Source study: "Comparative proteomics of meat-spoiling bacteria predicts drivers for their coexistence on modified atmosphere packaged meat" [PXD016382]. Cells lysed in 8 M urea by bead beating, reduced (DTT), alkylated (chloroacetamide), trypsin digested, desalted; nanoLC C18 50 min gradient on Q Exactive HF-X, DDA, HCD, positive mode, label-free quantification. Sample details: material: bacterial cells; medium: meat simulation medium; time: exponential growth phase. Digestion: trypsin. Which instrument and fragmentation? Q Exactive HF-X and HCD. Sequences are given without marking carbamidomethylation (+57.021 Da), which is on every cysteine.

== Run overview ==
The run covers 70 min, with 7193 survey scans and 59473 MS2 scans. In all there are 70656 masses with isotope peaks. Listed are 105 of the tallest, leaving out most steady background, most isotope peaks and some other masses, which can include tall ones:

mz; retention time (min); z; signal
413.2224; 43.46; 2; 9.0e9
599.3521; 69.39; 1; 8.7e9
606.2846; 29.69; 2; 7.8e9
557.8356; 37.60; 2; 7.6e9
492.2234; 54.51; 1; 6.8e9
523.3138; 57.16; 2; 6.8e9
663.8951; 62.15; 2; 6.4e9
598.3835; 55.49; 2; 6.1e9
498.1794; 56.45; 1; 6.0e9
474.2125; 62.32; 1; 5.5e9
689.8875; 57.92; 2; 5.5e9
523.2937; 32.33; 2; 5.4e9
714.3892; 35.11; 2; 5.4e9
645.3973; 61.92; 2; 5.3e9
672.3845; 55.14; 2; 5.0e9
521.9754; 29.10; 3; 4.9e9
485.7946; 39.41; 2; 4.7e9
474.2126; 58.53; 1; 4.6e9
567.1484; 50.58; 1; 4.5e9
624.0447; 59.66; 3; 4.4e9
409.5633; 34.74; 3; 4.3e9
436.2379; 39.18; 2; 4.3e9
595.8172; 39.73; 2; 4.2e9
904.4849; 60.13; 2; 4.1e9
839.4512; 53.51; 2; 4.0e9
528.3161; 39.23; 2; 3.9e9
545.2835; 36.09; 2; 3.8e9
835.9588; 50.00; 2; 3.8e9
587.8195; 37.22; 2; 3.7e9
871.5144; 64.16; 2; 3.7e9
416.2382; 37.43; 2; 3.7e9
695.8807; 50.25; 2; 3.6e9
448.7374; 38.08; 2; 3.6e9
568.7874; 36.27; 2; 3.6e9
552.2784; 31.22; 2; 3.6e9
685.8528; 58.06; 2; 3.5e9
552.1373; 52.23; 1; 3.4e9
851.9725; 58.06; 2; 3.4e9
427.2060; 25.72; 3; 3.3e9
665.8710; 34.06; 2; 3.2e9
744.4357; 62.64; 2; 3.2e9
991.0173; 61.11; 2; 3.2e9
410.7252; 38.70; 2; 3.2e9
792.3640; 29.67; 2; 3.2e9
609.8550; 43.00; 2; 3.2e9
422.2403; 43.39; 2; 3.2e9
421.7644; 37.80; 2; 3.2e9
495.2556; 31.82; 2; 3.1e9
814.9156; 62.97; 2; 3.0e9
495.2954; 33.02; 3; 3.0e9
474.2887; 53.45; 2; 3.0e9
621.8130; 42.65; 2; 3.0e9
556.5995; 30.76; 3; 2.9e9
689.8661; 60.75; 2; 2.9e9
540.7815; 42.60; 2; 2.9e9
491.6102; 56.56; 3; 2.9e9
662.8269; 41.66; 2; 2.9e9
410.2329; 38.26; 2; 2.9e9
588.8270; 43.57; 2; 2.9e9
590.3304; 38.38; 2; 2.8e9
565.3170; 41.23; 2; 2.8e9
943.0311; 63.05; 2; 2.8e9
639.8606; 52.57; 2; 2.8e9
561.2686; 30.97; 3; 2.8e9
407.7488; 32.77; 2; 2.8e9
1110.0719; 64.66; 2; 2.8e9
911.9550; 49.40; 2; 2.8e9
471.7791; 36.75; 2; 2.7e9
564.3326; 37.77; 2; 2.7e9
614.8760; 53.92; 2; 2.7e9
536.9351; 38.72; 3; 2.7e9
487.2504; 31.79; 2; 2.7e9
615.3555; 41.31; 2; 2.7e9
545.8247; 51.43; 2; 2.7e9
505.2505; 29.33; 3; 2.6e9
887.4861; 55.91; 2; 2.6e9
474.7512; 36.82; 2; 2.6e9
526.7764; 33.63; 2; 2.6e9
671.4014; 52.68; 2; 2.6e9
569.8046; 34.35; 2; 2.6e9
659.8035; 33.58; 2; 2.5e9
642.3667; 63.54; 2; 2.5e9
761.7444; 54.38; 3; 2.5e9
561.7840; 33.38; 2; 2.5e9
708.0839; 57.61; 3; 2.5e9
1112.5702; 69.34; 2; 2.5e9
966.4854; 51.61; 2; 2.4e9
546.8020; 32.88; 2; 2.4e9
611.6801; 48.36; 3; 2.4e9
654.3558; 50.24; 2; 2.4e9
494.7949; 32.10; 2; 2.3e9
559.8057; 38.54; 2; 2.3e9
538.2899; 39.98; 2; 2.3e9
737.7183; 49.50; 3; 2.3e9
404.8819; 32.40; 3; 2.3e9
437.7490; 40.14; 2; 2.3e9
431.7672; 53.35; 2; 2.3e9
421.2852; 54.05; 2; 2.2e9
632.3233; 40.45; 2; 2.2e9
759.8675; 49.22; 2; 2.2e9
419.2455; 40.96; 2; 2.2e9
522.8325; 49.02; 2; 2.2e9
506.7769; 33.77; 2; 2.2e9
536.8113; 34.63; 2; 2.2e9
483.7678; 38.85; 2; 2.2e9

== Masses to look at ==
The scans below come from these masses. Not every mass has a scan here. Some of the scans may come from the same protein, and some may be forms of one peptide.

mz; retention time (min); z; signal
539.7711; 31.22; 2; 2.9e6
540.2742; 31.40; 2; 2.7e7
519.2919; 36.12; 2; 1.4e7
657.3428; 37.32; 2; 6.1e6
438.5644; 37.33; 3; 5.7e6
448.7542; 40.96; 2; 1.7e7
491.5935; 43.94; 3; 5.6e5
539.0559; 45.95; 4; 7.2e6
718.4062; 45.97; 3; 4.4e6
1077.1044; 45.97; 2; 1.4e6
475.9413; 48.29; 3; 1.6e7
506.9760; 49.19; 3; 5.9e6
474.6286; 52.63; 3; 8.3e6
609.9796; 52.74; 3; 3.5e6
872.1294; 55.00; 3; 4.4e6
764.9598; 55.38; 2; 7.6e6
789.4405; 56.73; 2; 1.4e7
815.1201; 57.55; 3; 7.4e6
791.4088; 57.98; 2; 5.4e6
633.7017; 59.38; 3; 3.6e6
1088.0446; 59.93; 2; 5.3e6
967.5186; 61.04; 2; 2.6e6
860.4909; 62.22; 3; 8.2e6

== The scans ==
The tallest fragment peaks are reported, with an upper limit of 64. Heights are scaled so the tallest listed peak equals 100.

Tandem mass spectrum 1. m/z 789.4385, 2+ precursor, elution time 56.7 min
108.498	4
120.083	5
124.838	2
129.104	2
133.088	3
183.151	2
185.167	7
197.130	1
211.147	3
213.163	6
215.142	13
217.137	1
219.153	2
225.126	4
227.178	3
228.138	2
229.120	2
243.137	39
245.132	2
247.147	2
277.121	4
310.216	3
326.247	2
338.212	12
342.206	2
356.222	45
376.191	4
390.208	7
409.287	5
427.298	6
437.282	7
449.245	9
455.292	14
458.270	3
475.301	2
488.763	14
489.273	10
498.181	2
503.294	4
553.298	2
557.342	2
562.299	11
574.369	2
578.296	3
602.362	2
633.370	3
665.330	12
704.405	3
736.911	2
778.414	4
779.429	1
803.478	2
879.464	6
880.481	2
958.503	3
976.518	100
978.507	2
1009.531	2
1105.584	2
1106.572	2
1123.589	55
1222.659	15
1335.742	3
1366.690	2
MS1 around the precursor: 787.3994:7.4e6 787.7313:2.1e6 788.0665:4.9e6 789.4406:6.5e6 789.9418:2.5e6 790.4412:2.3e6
Potential peptides:
* ELLVFPTISSTNTR (99%)
From: Bifunctional ligase/repressor BirA (birA, A0A7Z8CZF4)
Assignments: 120.083 [immonium F] | 185.167 [int. LV-CO] | 213.163 [int. LV] | 215.142 [a2] | 217.137 [int. FP-CO] | 219.153 [int. VF-CO] | 225.126 [b2-H2O] | 227.178 [int. LL] | 243.137 [b2] | 245.132 [int. FP] | 247.147 [int. VF] | 326.247 [int. LLV] | 338.212 [b3-H2O] | 356.222 [b3] | 427.298 [a4] | 437.282 [b4-H2O] | 455.292 [b4] | 488.763 [y9^2+] | 553.298 [y10-H2O^2+] | 562.299 [y10^2+] | 574.369 [a5] | 578.296 [y5] | 602.362 [b5] | 665.330 [y6] | 778.414 [y7] | 879.464 [y8] | 958.503 [y9-H2O] | 976.518 [y9] | 1105.584 [y10-H2O] | 1106.572 [y10-NH3] | 1123.589 [y10] | 1222.659 [y11] | 1335.742 [y12]

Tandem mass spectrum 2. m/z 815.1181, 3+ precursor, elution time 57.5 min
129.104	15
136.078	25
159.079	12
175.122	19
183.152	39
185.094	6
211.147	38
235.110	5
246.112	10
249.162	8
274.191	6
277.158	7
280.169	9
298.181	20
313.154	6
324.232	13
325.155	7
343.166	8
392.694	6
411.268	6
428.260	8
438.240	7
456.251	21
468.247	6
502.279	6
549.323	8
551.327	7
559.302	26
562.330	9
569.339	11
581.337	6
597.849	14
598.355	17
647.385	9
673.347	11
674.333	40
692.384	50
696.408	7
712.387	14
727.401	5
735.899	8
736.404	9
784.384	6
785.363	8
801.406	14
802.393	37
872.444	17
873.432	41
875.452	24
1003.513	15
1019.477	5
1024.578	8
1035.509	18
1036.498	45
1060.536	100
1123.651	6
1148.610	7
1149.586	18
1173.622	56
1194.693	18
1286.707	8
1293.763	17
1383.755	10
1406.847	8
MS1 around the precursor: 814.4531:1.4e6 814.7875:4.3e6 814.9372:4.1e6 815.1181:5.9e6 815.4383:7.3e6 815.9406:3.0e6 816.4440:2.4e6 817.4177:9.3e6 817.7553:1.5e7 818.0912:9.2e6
Potential peptides:
* IKELNPLSEVAVLYAQN[Deamidated]GNNVR selected as M+1 (90%)
From: Glycerophosphodiester phosphodiesterase (MX635_10750, A0AAW8RAT2)
Assignments: 136.078 [immonium Y] | 175.122 [y1] | 274.191 [y2] | 280.169 [int. PLS-H2O] | 298.181 [int. PLS] | 502.279 [y4] | 559.302 [y5] | 562.330 [b10^2+] | 581.337 [b5-NH3] | 597.849 [b11^2+] | 598.355 [b11^2+ isotope] | 647.385 [b12^2+] | 674.333 [y6] | 785.363 [y7-NH3] | 802.393 [y7] | 873.432 [y8] | 1019.477 [y9-NH3] | 1024.578 [b9] | 1036.498 [y9] | 1123.651 [b10] | 1149.586 [y10] | 1194.693 [b11] | 1293.763 [b12] | 1406.847 [b13]

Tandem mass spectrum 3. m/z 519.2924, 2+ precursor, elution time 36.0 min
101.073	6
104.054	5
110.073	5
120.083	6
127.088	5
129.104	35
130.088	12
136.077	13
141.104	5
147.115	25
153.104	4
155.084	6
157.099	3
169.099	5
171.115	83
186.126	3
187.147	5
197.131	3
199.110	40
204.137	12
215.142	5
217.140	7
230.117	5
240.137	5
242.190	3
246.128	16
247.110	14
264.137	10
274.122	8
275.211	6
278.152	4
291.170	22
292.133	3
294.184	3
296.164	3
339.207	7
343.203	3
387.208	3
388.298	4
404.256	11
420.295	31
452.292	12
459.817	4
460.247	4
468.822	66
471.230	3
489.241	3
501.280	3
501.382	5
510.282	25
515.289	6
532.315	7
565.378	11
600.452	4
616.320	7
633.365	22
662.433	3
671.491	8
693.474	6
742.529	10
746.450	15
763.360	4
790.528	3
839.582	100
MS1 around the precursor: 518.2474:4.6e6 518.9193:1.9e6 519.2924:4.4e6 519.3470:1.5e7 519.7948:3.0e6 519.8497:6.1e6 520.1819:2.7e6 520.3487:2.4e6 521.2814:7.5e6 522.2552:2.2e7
Potential peptides:
* QYLTQISGK (99%)
From: Heptaprenyl diphosphate synthase (CKN69_03455, A0A5F0MGD0)
Assignments: 101.073 [a1] | 129.104 [y1-H2O] | 130.088 [y1-NH3] | 136.077 [immonium Y] | 147.115 [y1] | 186.126 [y2-H2O] | 204.137 [y2] | 264.137 [a2] | 274.122 [b2-H2O] | 291.170 [y3] | 292.133 [b2] | 343.203 [int. LTQ] | 387.208 [b3-H2O] | 404.256 [y4] | 489.241 [b4-NH3] | 510.282 [parent-H2O^2+] | 515.289 [y5-NH3] | 532.315 [y5] | 616.320 [b5-H2O] | 633.365 [y6] | 746.450 [y7]

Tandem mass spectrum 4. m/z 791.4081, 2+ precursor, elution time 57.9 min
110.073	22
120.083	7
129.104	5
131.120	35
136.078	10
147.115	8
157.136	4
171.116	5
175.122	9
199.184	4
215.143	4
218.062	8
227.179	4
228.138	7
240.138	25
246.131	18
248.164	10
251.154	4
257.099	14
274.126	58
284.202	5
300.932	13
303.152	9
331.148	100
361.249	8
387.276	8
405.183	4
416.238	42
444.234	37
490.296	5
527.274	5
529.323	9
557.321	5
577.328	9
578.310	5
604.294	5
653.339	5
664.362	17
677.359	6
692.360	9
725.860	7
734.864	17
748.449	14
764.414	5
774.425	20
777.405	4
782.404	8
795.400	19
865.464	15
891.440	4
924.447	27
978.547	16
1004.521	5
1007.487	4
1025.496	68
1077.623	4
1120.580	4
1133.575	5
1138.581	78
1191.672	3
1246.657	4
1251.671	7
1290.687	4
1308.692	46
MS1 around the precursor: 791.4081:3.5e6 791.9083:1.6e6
Potential peptides:
* LCGILTEMSSELTK (99%)
From: Bifunctional ligase/repressor BirA (birA, A0A7Z8CZF4)
Assignments: 129.104 [y1-H2O] | 147.115 [y1] | 171.116 [int. GI] | 199.184 [int. IL-CO] | 215.143 [int. LT] | 218.062 [int. CG] | 227.179 [int. IL] | 246.131 [a2] | 248.164 [y2] | 274.126 [b2] | 284.202 [int. GIL] | 303.152 [a3] | 331.148 [b3] | 361.249 [y3] | 416.238 [a4] | 444.234 [b4] | 490.296 [y4] | 529.323 [a5] | 557.321 [b5] | 577.328 [y5] | 664.362 [y6] | 725.860 [y13-H2O^2+] | 734.864 [y13^2+] | 782.404 [parent-H2O^2+] | 795.400 [y7] | 924.447 [y8] | 1007.487 [y9-H2O] | 1025.496 [y9] | 1120.580 [y10-H2O] | 1138.581 [y10] | 1251.671 [y11] | 1290.687 [y12-H2O] | 1308.692 [y12]

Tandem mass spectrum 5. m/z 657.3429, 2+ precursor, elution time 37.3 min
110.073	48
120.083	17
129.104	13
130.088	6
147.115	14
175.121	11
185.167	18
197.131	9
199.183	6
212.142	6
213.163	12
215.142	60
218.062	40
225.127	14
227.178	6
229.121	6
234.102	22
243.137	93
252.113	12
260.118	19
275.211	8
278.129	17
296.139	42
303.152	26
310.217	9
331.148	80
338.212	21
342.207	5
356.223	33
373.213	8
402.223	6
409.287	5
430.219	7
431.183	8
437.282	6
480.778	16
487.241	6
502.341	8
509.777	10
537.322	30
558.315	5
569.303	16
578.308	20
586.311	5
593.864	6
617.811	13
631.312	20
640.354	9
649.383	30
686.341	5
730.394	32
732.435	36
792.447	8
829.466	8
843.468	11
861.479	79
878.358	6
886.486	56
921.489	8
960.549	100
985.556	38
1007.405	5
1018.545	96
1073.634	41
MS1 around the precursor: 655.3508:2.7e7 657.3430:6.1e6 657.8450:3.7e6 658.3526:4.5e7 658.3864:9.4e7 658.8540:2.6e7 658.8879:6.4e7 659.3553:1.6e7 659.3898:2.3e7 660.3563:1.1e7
Potential peptides:
* GTHPENTLAAFR (90%)
From: Glycerophosphodiester phosphodiesterase (MX635_10750, A0AAW8RAT2)
Assignments: 110.073 [immonium H] | 120.083 [immonium F] | 175.121 [y1] | 278.129 [b3-H2O] | 296.139 [b3] | 509.777 [y9^2+] | 569.303 [y10-H2O^2+] | 578.308 [y10^2+] | 792.447 [y7] | 921.489 [y8] | 1018.545 [y9]

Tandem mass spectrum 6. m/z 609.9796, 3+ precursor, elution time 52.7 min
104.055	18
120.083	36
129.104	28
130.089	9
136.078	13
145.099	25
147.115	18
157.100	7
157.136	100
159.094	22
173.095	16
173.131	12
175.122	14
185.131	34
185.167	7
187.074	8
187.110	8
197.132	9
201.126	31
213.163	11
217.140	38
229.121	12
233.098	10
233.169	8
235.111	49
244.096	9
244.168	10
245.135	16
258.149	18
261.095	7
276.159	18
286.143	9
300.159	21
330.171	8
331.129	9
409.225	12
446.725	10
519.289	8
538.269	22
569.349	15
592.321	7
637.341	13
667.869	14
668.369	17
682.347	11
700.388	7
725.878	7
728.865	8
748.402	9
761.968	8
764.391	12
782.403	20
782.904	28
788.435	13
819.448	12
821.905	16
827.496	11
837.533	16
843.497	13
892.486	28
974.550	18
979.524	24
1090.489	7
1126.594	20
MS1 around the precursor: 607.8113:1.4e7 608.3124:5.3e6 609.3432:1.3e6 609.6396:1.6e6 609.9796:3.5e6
Potential peptides:
* ALDAGSWFSPIYKDEK selected as M+1 (99%)
From: Glycerophosphodiester phosphodiesterase (MX635_10750, A0AAW8RAT2)
Assignments: 120.083 [immonium F] | 129.104 [y1-H2O] | 130.089 [y1-NH3] | 136.078 [immonium Y] | 147.115 [y1] | 157.136 [a2] | 159.094 [immonium W] | 185.131 [b2] | 244.096 [int. DAG] | 258.149 [y2-H2O] | 276.159 [y2] | 300.159 [b3] | 331.129 [int. DAGS] | 519.289 [y4] | 682.347 [y5] | 728.865 [y12^2+] | 764.391 [y13^2+] | 821.905 [y14^2+] | 892.486 [y7] | 979.524 [y8] | 1126.594 [y9]

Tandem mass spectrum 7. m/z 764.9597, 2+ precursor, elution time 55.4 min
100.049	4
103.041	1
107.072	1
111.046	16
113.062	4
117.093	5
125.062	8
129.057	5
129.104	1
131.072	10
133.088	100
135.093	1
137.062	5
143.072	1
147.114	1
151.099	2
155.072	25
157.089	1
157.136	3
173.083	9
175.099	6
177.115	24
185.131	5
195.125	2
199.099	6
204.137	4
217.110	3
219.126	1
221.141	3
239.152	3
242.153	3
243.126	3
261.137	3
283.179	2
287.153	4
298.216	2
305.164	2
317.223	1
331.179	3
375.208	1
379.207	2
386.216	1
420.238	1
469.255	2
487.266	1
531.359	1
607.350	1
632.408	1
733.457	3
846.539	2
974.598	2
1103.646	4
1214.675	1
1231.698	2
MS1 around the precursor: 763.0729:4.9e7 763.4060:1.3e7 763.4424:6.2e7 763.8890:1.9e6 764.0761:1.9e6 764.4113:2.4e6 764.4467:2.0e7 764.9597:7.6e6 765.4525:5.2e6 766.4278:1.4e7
Potential peptides:
* ALLQEQLTTTLIGK (90%)
From: Bifunctional ligase/repressor BirA (birA, A0A7Z8CZF4)
Assignments: 129.104 [y1-H2O] | 147.114 [y1] | 157.136 [a2] | 185.131 [b2] | 204.137 [y2] | 298.216 [b3] | 317.223 [y3] | 531.359 [y5] | 607.350 [y11-H2O^2+] | 632.408 [y6] | 733.457 [y7] | 846.539 [y8] | 974.598 [y9] | 1103.646 [y10] | 1214.675 [y11-NH3] | 1231.698 [y11]

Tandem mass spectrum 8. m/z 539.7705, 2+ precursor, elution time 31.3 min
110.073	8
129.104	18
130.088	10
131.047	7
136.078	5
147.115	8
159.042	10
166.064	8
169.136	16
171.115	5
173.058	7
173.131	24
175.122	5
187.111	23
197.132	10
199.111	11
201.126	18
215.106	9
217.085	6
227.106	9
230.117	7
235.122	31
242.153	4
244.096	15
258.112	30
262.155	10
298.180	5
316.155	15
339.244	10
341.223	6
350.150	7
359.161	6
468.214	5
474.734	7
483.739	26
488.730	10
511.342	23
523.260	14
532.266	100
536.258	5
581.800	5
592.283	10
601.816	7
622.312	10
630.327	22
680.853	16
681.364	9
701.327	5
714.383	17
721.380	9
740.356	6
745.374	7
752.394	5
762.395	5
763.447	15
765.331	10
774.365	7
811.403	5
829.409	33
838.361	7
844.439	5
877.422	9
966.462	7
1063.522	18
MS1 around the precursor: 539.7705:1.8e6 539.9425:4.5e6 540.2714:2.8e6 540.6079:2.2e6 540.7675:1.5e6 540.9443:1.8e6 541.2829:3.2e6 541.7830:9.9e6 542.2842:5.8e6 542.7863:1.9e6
Potential peptides:
* TTNGIGEVCK (60%)
* something else (40%)
From: Glycerophosphodiester phosphodiesterase (MX635_10750, A0AAW8RAT2), if the peptide is right
Assignments: 130.088 [y1-NH3] | 147.115 [y1] | 592.283 [y5] | 762.395 [y7]

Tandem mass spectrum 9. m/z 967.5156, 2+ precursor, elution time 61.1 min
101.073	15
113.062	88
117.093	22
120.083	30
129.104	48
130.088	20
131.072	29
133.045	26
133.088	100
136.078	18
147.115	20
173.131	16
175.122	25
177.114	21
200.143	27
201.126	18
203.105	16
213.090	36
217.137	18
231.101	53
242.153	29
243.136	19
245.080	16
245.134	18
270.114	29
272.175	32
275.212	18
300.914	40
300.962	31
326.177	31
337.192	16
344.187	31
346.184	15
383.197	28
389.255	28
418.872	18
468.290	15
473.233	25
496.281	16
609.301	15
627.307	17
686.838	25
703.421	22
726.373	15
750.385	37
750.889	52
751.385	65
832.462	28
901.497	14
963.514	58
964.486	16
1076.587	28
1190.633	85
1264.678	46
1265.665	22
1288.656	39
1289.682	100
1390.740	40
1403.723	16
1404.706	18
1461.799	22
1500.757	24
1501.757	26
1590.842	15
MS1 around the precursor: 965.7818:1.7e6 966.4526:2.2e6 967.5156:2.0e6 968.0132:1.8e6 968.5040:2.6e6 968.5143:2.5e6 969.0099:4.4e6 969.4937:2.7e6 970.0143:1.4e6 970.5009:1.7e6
Potential peptides:
* TELEATVNLMENSITIR (99%)
From: Heptaprenyl diphosphate synthase (CKN69_03455, A0A5F0MGD0)
Assignments: 175.122 [y1] | 203.105 [a2] | 213.090 [b2-H2O] | 231.101 [b2] | 326.177 [b3-H2O] | 344.187 [b3] | 389.255 [y3] | 473.233 [b4] | 627.307 [b6-H2O] | 703.421 [y6] | 726.373 [b7-H2O] | 832.462 [y7] | 963.514 [y8] | 1076.587 [y9] | 1190.633 [y10] | 1289.682 [y11] | 1390.740 [y12] | 1461.799 [y13] | 1590.842 [y14]

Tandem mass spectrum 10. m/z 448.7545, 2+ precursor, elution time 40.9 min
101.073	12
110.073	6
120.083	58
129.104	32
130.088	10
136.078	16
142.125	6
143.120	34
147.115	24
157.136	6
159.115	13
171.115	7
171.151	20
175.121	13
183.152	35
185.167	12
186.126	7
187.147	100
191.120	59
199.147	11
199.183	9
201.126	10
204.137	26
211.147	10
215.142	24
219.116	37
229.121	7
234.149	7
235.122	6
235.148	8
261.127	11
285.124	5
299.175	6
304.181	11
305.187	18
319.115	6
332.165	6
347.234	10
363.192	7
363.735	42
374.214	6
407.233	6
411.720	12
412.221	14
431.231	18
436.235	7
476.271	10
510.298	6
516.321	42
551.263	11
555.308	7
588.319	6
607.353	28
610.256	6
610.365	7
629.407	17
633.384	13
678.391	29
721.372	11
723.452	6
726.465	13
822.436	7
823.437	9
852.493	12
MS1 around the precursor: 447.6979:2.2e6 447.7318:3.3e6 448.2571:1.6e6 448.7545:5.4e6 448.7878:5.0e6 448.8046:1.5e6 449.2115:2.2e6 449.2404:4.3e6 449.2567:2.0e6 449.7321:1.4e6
Potential peptides:
* AFAPYLSK (99%)
From: Heptaprenyl diphosphate synthase (CKN69_03455, A0A5F0MGD0)
Assignments: 120.083 [immonium F] | 129.104 [y1-H2O] | 130.088 [y1-NH3] | 136.078 [immonium Y] | 147.115 [y1] | 191.120 [a2] | 219.116 [b2] | 234.149 [y2] | 304.181 [y5^2+] | 332.165 [int. APY] | 347.234 [y3] | 374.214 [int. PYL] | 510.298 [y4] | 607.353 [y5] | 678.391 [y6]

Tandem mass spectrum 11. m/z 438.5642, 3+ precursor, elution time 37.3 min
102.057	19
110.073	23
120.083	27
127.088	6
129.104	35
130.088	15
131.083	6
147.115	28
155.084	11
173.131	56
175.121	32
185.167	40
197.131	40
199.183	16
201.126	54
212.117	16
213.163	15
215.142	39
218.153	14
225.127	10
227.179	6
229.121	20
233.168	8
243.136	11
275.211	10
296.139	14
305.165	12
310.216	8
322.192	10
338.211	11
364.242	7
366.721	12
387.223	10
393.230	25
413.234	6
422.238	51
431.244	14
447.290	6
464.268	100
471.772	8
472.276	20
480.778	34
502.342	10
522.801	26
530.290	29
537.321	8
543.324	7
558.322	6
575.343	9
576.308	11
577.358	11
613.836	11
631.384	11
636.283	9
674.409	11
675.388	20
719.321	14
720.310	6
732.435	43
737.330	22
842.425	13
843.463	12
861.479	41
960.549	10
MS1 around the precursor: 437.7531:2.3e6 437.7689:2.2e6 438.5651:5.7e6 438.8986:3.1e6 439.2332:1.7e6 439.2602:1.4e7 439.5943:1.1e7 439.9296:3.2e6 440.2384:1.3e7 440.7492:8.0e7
Potential peptides:
* GTHPENTLAAFR (99%)
From: Glycerophosphodiester phosphodiesterase (MX635_10750, A0AAW8RAT2)
Assignments: 102.057 [immonium E] | 110.073 [immonium H] | 120.083 [immonium F] | 131.083 [a2] | 175.121 [y1] | 296.139 [b3] | 305.165 [y2-NH3] | 322.192 [y2] | 393.230 [y3] | 464.268 [y4] | 577.358 [y5] | 636.283 [b6] | 719.321 [b7-H2O] | 720.310 [b7-NH3] | 737.330 [b7]
Probable co-eluting peptide: ELIVETENLKK (3+), giving 147.115 [y1] | 243.136 [b2] | 275.211 [y2] | 502.342 [y4] | 631.384 [y5] | 732.435 [y6] | 861.479 [y7] | 960.549 [y8]

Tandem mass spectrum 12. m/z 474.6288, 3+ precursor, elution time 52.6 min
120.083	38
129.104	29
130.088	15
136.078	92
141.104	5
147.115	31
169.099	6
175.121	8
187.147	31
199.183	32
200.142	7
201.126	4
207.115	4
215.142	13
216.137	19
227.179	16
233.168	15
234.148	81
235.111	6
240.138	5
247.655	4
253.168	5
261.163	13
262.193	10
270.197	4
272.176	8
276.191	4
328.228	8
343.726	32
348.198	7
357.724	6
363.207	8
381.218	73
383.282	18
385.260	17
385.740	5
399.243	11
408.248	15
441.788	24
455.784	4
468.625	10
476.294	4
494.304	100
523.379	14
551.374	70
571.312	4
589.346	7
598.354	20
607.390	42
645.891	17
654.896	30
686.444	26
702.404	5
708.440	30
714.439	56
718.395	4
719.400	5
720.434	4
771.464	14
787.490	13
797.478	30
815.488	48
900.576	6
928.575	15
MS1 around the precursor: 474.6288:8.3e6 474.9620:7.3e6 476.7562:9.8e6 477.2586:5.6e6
Potential peptides:
* LLRPAYTILFSK (99%)
From: Heptaprenyl diphosphate synthase (CKN69_03455, A0A5F0MGD0)
Assignments: 120.083 [immonium F] | 129.104 [y1-H2O] | 130.088 [y1-NH3] | 136.078 [immonium Y] | 141.104 [int. PA-CO] | 147.115 [y1] | 169.099 [int. PA] | 187.147 [int. TI-CO] | 199.183 [a2] | 207.115 [int. AY-CO] | 215.142 [int. TI] | 216.137 [y2-H2O] | 227.179 [b2] | 233.168 [int. LF-CO] | 234.148 [y2] | 235.111 [int. AY] | 247.655 [y4^2+] | 261.163 [int. LF] | 270.197 [int. LR] | 276.191 [b5^2+] | 328.228 [int. TIL] | 348.198 [int. LFS] | 357.724 [b6^2+] | 363.207 [y3-H2O] | 381.218 [y3] | 383.282 [b3] | 399.243 [b7-H2O^2+] | 408.248 [b7^2+] | 455.784 [b8-H2O^2+] | 468.625 [parent-H2O^3+] | 476.294 [y4-H2O] | 494.304 [y4] | 523.379 [a5] | 551.374 [b5] | 589.346 [y10-H2O^2+] | 598.354 [y10^2+] | 607.390 [y5] | 645.891 [y11-H2O^2+] | 654.896 [y11^2+] | 686.444 [a6] | 708.440 [y6] | 714.439 [b6] | 787.490 [a7] | 797.478 [b7-H2O] | 815.488 [b7] | 900.576 [a8] | 928.575 [b8]

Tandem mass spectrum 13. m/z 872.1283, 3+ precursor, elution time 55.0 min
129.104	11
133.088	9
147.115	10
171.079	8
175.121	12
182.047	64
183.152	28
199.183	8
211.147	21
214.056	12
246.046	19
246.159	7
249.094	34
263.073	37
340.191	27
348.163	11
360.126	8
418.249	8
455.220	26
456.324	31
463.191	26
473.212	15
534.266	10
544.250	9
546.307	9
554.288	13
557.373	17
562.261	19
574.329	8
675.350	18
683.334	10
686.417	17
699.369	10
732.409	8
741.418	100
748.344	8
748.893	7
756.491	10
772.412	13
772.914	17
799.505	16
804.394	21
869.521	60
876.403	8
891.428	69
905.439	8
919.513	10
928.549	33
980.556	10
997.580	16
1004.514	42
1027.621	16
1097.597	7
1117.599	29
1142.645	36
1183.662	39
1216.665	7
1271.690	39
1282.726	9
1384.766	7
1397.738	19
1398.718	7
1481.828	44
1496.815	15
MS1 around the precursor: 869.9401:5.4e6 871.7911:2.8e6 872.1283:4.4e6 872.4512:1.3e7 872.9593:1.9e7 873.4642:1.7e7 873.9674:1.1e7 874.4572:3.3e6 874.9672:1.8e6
Potential peptides:
* AKELADQDLIGDGAVLISEEQTAAR selected as M+1 (90%)
From: Bifunctional ligase/repressor BirA (birA, A0A7Z8CZF4)
Assignments: 175.121 [y1] | 246.159 [y2] | 418.249 [y4] | 546.307 [y5] | 675.350 [y6] | 748.893 [b15^2+] | 804.394 [y7] | 891.428 [y8] | 1004.514 [y9] | 1097.597 [b10] | 1117.599 [y10] | 1216.665 [y11]

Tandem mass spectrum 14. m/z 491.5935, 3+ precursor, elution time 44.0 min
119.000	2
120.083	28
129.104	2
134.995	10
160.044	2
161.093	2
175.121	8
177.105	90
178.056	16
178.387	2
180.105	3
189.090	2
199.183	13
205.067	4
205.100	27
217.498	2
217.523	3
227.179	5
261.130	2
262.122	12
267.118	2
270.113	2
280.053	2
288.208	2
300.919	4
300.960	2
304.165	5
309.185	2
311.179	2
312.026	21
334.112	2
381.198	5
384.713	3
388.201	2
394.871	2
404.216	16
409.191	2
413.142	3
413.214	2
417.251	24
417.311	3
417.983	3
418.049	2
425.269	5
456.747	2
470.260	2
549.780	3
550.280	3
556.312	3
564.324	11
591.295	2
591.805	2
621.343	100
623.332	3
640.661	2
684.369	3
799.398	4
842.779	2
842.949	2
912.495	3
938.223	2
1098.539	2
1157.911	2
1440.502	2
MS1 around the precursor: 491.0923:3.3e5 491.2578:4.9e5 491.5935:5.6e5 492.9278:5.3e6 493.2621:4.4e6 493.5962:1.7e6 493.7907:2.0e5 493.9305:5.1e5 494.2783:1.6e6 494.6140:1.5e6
Potential peptides:
* ILM[Oxidation]GELDQMHLR selected as M+1 (90%)
From: Heptaprenyl diphosphate synthase (CKN69_03455, A0A5F0MGD0)
Assignments: 175.121 [y1] | 199.183 [a2] | 227.179 [b2] | 288.208 [y2] | 425.269 [y3] | 456.747 [y7^2+] | 549.780 [y9^2+] | 550.280 [y9^2+ isotope] | 556.312 [y4] | 684.369 [y5] | 799.398 [y6] | 912.495 [y7] | 1098.539 [y9]

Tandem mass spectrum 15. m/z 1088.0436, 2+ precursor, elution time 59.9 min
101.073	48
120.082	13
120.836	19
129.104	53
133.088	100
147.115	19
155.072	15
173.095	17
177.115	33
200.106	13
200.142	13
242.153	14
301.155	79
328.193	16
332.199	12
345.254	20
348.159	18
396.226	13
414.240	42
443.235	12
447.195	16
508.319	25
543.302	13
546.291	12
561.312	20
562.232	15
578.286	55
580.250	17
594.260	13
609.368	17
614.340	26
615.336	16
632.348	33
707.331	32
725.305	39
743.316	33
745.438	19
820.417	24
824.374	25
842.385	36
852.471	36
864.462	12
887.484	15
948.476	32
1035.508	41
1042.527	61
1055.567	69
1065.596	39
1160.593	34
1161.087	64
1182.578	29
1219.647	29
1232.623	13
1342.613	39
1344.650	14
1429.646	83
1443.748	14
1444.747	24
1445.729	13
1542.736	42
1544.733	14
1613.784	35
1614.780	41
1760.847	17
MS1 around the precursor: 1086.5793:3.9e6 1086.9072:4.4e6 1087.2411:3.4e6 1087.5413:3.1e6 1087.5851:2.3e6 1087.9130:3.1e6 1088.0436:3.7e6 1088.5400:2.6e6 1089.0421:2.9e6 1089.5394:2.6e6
Potential peptides:
* TAQLFALSCFSGALEGGSTEK selected as M+1 (99%)
From: Heptaprenyl diphosphate synthase (CKN69_03455, A0A5F0MGD0)
Assignments: 101.073 [immonium Q] | 120.082 [immonium F] | 129.104 [y1-H2O] | 147.115 [y1] | 173.095 [b2] | 242.153 [int. GAL] | 301.155 [b3] | 332.199 [int. LFA] | 396.226 [b4-H2O] | 414.240 [b4] | 543.302 [b5-H2O] | 561.312 [b5] | 578.286 [y6] | 614.340 [b6-H2O] | 632.348 [b6] | 707.331 [y7] | 745.438 [b7] | 820.417 [y8] | 948.476 [y10] | 1035.508 [y11] | 1182.578 [y12] | 1342.613 [y13] | 1429.646 [y14] | 1542.736 [y15] | 1613.784 [y16] | 1614.780 [y16 isotope] | 1760.847 [y17]

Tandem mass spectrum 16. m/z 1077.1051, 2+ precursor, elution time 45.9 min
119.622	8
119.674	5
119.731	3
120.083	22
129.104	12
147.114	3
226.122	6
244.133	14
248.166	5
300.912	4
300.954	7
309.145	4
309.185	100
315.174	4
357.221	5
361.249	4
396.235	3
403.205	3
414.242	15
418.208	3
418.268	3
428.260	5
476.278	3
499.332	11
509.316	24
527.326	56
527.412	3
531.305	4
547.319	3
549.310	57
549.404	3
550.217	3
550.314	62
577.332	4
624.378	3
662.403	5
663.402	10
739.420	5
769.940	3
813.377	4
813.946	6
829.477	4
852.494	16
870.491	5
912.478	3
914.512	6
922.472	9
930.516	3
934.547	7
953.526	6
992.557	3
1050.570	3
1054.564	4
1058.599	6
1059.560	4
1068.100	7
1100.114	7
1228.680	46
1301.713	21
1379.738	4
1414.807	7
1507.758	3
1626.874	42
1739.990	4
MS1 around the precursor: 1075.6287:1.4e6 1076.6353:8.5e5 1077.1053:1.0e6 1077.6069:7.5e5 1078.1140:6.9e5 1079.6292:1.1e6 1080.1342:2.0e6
Potential peptides:
* GIDKLPDIPEKEQISEITK (90%)
From: Heptaprenyl diphosphate synthase (CKN69_03455, A0A5F0MGD0)
Assignments: 129.104 [y1-H2O] | 147.114 [y1] | 248.166 [y2] | 357.221 [int. IDK] | 361.249 [y3] | 396.235 [b4-H2O] | 414.242 [b4] | 499.332 [a5] | 509.316 [b5-H2O] | 527.326 [b5] | 577.332 [y5] | 624.378 [b6] | 739.420 [b7] | 813.946 [y14^2+] | 852.494 [b8] | 870.491 [y15^2+] | 934.547 [y16^2+] | 953.526 [b17^2+] | 1058.599 [y9-NH3] | 1068.100 [parent-H2O^2+] | 1301.713 [y11] | 1414.807 [y12] | 1626.874 [y14] | 1739.990 [y15]

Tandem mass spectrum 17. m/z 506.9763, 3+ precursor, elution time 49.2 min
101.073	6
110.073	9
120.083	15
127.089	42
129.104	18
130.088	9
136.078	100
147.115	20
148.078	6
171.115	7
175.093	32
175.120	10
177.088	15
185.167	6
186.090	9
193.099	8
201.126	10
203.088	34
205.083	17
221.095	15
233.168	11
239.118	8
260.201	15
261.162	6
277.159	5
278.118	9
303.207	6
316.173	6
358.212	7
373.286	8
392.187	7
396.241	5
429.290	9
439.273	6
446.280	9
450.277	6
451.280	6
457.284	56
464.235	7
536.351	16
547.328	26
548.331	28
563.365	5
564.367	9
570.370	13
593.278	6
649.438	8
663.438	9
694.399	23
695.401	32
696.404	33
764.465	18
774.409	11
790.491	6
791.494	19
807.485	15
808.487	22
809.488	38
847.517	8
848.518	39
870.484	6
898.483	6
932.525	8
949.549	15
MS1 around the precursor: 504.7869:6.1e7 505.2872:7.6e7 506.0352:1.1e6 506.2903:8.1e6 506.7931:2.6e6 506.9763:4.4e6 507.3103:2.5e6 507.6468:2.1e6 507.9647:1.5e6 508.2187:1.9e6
Potential peptides:
* KASAVIGQDIYLLK (99%)
From: Bifunctional ligase/repressor BirA (birA, A0A7Z8CZF4)
Assignments: 101.073 [immonium Q] | 129.104 [y1-H2O] | 130.088 [y1-NH3] | 136.078 [immonium Y] | 147.115 [y1] | 260.201 [y2] | 358.212 [b4] | 373.286 [y3] | 392.187 [int. DIY] | 429.290 [a5] | 439.273 [b5-H2O] | 457.284 [b5] | 536.351 [y4] | 570.370 [b6] | 649.438 [y5] | 764.465 [y6] | 870.484 [b9] | 932.525 [y8-NH3] | 949.549 [y8]
Probable co-eluting peptide: YGGAVLFGVK (2+), giving 221.095 [b2] | 278.118 [b3] | 303.207 [y3] | 450.277 [y4] | 563.365 [y5] | 790.491 [y8] | 847.517 [y9]

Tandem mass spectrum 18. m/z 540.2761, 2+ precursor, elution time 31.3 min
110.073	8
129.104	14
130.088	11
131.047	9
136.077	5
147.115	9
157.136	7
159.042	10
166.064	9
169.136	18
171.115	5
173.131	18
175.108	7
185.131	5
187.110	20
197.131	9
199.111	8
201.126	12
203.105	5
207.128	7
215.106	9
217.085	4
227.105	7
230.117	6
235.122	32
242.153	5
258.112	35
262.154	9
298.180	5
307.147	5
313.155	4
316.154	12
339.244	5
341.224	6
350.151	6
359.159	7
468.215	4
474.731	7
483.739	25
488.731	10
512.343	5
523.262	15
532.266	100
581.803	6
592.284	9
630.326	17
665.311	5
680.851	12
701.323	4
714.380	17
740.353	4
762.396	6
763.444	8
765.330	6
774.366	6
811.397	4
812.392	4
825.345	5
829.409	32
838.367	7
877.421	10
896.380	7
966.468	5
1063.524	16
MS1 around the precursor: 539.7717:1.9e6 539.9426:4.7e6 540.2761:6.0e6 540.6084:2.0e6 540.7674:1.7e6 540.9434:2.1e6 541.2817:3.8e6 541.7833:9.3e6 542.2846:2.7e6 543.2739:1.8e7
Potential peptides:
* TTNGIGEVCK selected as M+1 (55%)
* TTN[Deamidated]GIGEVCK (25%)
* something else (20%)
Deamidation and a 13C precursor both add about 1 Da.
From: Glycerophosphodiester phosphodiesterase (MX635_10750, A0AAW8RAT2), if the peptide is right
Assignments for the first candidate: 129.104 [y1-H2O] | 130.088 [y1-NH3] | 147.115 [y1] | 175.108 [a2] | 203.105 [b2] | 307.147 [y2] | 592.284 [y5] | 762.396 [y7]

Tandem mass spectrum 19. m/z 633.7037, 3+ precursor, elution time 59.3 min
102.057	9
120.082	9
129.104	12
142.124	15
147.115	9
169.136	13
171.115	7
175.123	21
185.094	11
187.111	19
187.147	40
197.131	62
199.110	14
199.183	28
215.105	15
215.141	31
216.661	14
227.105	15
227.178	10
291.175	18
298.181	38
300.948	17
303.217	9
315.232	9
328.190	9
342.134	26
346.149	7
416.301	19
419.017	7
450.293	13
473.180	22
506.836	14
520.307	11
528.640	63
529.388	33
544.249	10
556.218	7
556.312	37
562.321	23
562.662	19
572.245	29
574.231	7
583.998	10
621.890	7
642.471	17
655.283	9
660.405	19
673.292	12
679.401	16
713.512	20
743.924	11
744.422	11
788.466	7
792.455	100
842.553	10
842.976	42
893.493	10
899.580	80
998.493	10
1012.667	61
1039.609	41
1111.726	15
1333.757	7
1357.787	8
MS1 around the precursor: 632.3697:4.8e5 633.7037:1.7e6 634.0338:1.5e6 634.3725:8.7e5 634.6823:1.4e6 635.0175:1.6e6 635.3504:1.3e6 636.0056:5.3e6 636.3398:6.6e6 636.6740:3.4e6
Potential peptides:
* LTTPEDMLIGEAVLLKR (99%)
From: 2-C-methyl-D-erythritol 4-phosphate cytidylyltransferase (ispD, A0AAW8R9Y9)
Assignments: 102.057 [immonium E] | 175.123 [y1] | 187.147 [a2] | 197.131 [b2-H2O] | 215.141 [b2] | 298.181 [b3-H2O] | 303.217 [y2] | 342.134 [int. PED] | 416.301 [y3] | 528.640 [y14^3+] | 529.388 [y4] | 562.321 [y15^3+] | 621.890 [y11^2+] | 679.401 [y12^2+] | 743.924 [y13^2+] | 744.422 [y13^2+ isotope] | 792.455 [y14^2+] | 842.976 [y15^2+] | 893.493 [y16^2+] | 1111.726 [y10] | 1357.787 [y12]

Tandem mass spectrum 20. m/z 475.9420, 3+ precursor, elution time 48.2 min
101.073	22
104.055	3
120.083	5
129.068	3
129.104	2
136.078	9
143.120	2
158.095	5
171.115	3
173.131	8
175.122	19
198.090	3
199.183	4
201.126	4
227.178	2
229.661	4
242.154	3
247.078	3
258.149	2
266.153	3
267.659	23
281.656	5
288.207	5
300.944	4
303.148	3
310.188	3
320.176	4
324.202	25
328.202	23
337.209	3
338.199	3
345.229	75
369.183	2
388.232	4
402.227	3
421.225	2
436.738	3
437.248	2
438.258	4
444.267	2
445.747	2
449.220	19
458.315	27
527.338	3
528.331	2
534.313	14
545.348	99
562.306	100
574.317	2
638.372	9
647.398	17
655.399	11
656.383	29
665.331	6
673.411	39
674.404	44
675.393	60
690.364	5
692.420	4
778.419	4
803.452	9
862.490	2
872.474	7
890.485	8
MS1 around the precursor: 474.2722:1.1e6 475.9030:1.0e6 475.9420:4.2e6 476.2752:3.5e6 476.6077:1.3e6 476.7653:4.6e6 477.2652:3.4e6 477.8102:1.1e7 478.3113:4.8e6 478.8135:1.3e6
Potential peptides: no peptide assigned

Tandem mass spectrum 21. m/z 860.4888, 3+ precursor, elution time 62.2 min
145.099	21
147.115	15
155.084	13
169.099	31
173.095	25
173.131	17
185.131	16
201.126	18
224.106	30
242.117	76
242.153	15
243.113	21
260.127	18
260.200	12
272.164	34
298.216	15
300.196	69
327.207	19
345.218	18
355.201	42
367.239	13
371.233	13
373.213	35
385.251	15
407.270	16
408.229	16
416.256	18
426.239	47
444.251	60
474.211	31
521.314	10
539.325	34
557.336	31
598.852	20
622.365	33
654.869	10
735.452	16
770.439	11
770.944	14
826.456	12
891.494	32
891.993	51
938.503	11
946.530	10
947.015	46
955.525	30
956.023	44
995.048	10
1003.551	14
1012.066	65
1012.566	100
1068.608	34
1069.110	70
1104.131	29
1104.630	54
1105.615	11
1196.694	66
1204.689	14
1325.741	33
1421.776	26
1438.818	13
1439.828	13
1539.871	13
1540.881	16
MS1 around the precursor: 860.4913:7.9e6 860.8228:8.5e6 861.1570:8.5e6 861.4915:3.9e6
Potential peptides:
* ATSLAILQNQTIEPNHLISQFLK (99%)
From: Bifunctional ligase/repressor BirA (birA, A0A7Z8CZF4)
Assignments: 145.099 [a2] | 147.115 [y1] | 155.084 [b2-H2O] | 173.095 [b2] | 173.131 [int. SL-CO] | 185.131 [int. LA] | 201.126 [int. SL] | 242.117 [b3-H2O] | 242.153 [int. LQ] | 243.113 [int. QN] | 260.127 [b3] | 260.200 [y2] | 272.164 [int. SLA] | 298.216 [int. LAI] | 345.218 [a4] | 355.201 [b4-H2O] | 373.213 [b4] | 385.251 [int. SLAI] | 407.270 [y3] | 416.256 [y7-NH3^2+] | 426.239 [b5-H2O] | 444.251 [b5] | 539.325 [b6-H2O] | 557.336 [b6] | 598.852 [y10^2+] | 622.365 [y5] | 735.452 [y6] | 770.439 [y13^2+] | 770.944 [y13^2+ isotope] | 891.494 [y15^2+] | 891.993 [y15^2+ isotope] | 947.015 [y16-NH3^2+] | 955.525 [y16^2+] | 956.023 [y16^2+ isotope] | 1003.551 [y17-NH3^2+] | 1012.066 [y17^2+] | 1012.566 [y17^2+ isotope] | 1068.608 [y18^2+] | 1069.110 [y18^2+ isotope] | 1104.131 [y19^2+] | 1104.630 [y19^2+ isotope] | 1196.694 [y10] | 1325.741 [y11] | 1438.818 [y12] | 1439.828 [y12 isotope] | 1539.871 [y13] | 1540.881 [y13 isotope]

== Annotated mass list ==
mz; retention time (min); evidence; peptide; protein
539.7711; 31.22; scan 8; TTNGIGEVCK (uncertain); Glycerophosphodiester phosphodiesterase (A0AAW8RAT2), if the peptide is right
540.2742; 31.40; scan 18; TTNGIGEVCK selected as M+1 (uncertain); Glycerophosphodiester phosphodiesterase (A0AAW8RAT2), if the peptide is right
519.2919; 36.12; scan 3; QYLTQISGK; Heptaprenyl diphosphate synthase (A0A5F0MGD0)
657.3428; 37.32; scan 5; GTHPENTLAAFR; Glycerophosphodiester phosphodiesterase (A0AAW8RAT2)
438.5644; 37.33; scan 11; GTHPENTLAAFR; Glycerophosphodiester phosphodiesterase (A0AAW8RAT2)
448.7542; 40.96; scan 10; AFAPYLSK; Heptaprenyl diphosphate synthase (A0A5F0MGD0)
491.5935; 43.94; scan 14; ILM[Oxidation]GELDQMHLR selected as M+1; Heptaprenyl diphosphate synthase (A0A5F0MGD0)
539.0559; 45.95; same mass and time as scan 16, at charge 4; GIDKLPDIPEKEQISEITK; Heptaprenyl diphosphate synthase (A0A5F0MGD0)
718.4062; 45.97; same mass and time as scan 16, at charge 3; GIDKLPDIPEKEQISEITK; Heptaprenyl diphosphate synthase (A0A5F0MGD0)
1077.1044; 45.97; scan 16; GIDKLPDIPEKEQISEITK; Heptaprenyl diphosphate synthase (A0A5F0MGD0)
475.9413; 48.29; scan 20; not assigned; -
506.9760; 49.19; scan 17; KASAVIGQDIYLLK; birA
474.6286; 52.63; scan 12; LLRPAYTILFSK; Heptaprenyl diphosphate synthase (A0A5F0MGD0)
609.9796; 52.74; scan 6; ALDAGSWFSPIYKDEK selected as M+1; Glycerophosphodiester phosphodiesterase (A0AAW8RAT2)
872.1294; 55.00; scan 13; AKELADQDLIGDGAVLISEEQTAAR selected as M+1; birA
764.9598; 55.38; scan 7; ALLQEQLTTTLIGK; birA
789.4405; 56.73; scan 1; ELLVFPTISSTNTR; birA
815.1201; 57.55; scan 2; IKELNPLSEVAVLYAQN[Deamidated]GNNVR selected as M+1; Glycerophosphodiester phosphodiesterase (A0AAW8RAT2)
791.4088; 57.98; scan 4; LCGILTEMSSELTK; birA
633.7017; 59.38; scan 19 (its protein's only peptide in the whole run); LTTPEDMLIGEAVLLKR; ispD (rests on one peptide)
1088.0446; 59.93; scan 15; TAQLFALSCFSGALEGGSTEK selected as M+1; Heptaprenyl diphosphate synthase (A0A5F0MGD0)
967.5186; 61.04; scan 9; TELEATVNLMENSITIR; Heptaprenyl diphosphate synthase (A0A5F0MGD0)
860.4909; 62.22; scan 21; ATSLAILQNQTIEPNHLISQFLK; birA

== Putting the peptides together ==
- Scans 1, 4, 7, 13, 17 and 21: 6 peptides of Bifunctional ligase/repressor BirA (birA, A0A7Z8CZF4). These scans cover residues 68-120, 186-199, 226-248 and 272-285 of its 330 residues.
- Scans 2, 5, 6 and 11: 3 peptides of Glycerophosphodiester phosphodiesterase (MX635_10750, A0AAW8RAT2). These scans cover residues 13-24, 74-89 and 153-174 of its 243 residues. Scans 8 and 18 may belong here too.
- Scans 3, 9, 10, 12, 14, 15 and 16: 7 peptides of Heptaprenyl diphosphate synthase (CKN69_03455, A0A5F0MGD0). These scans cover residues 15-31, 49-60, 147-158, 167-196, 255-262 and 301-319 of its 326 residues.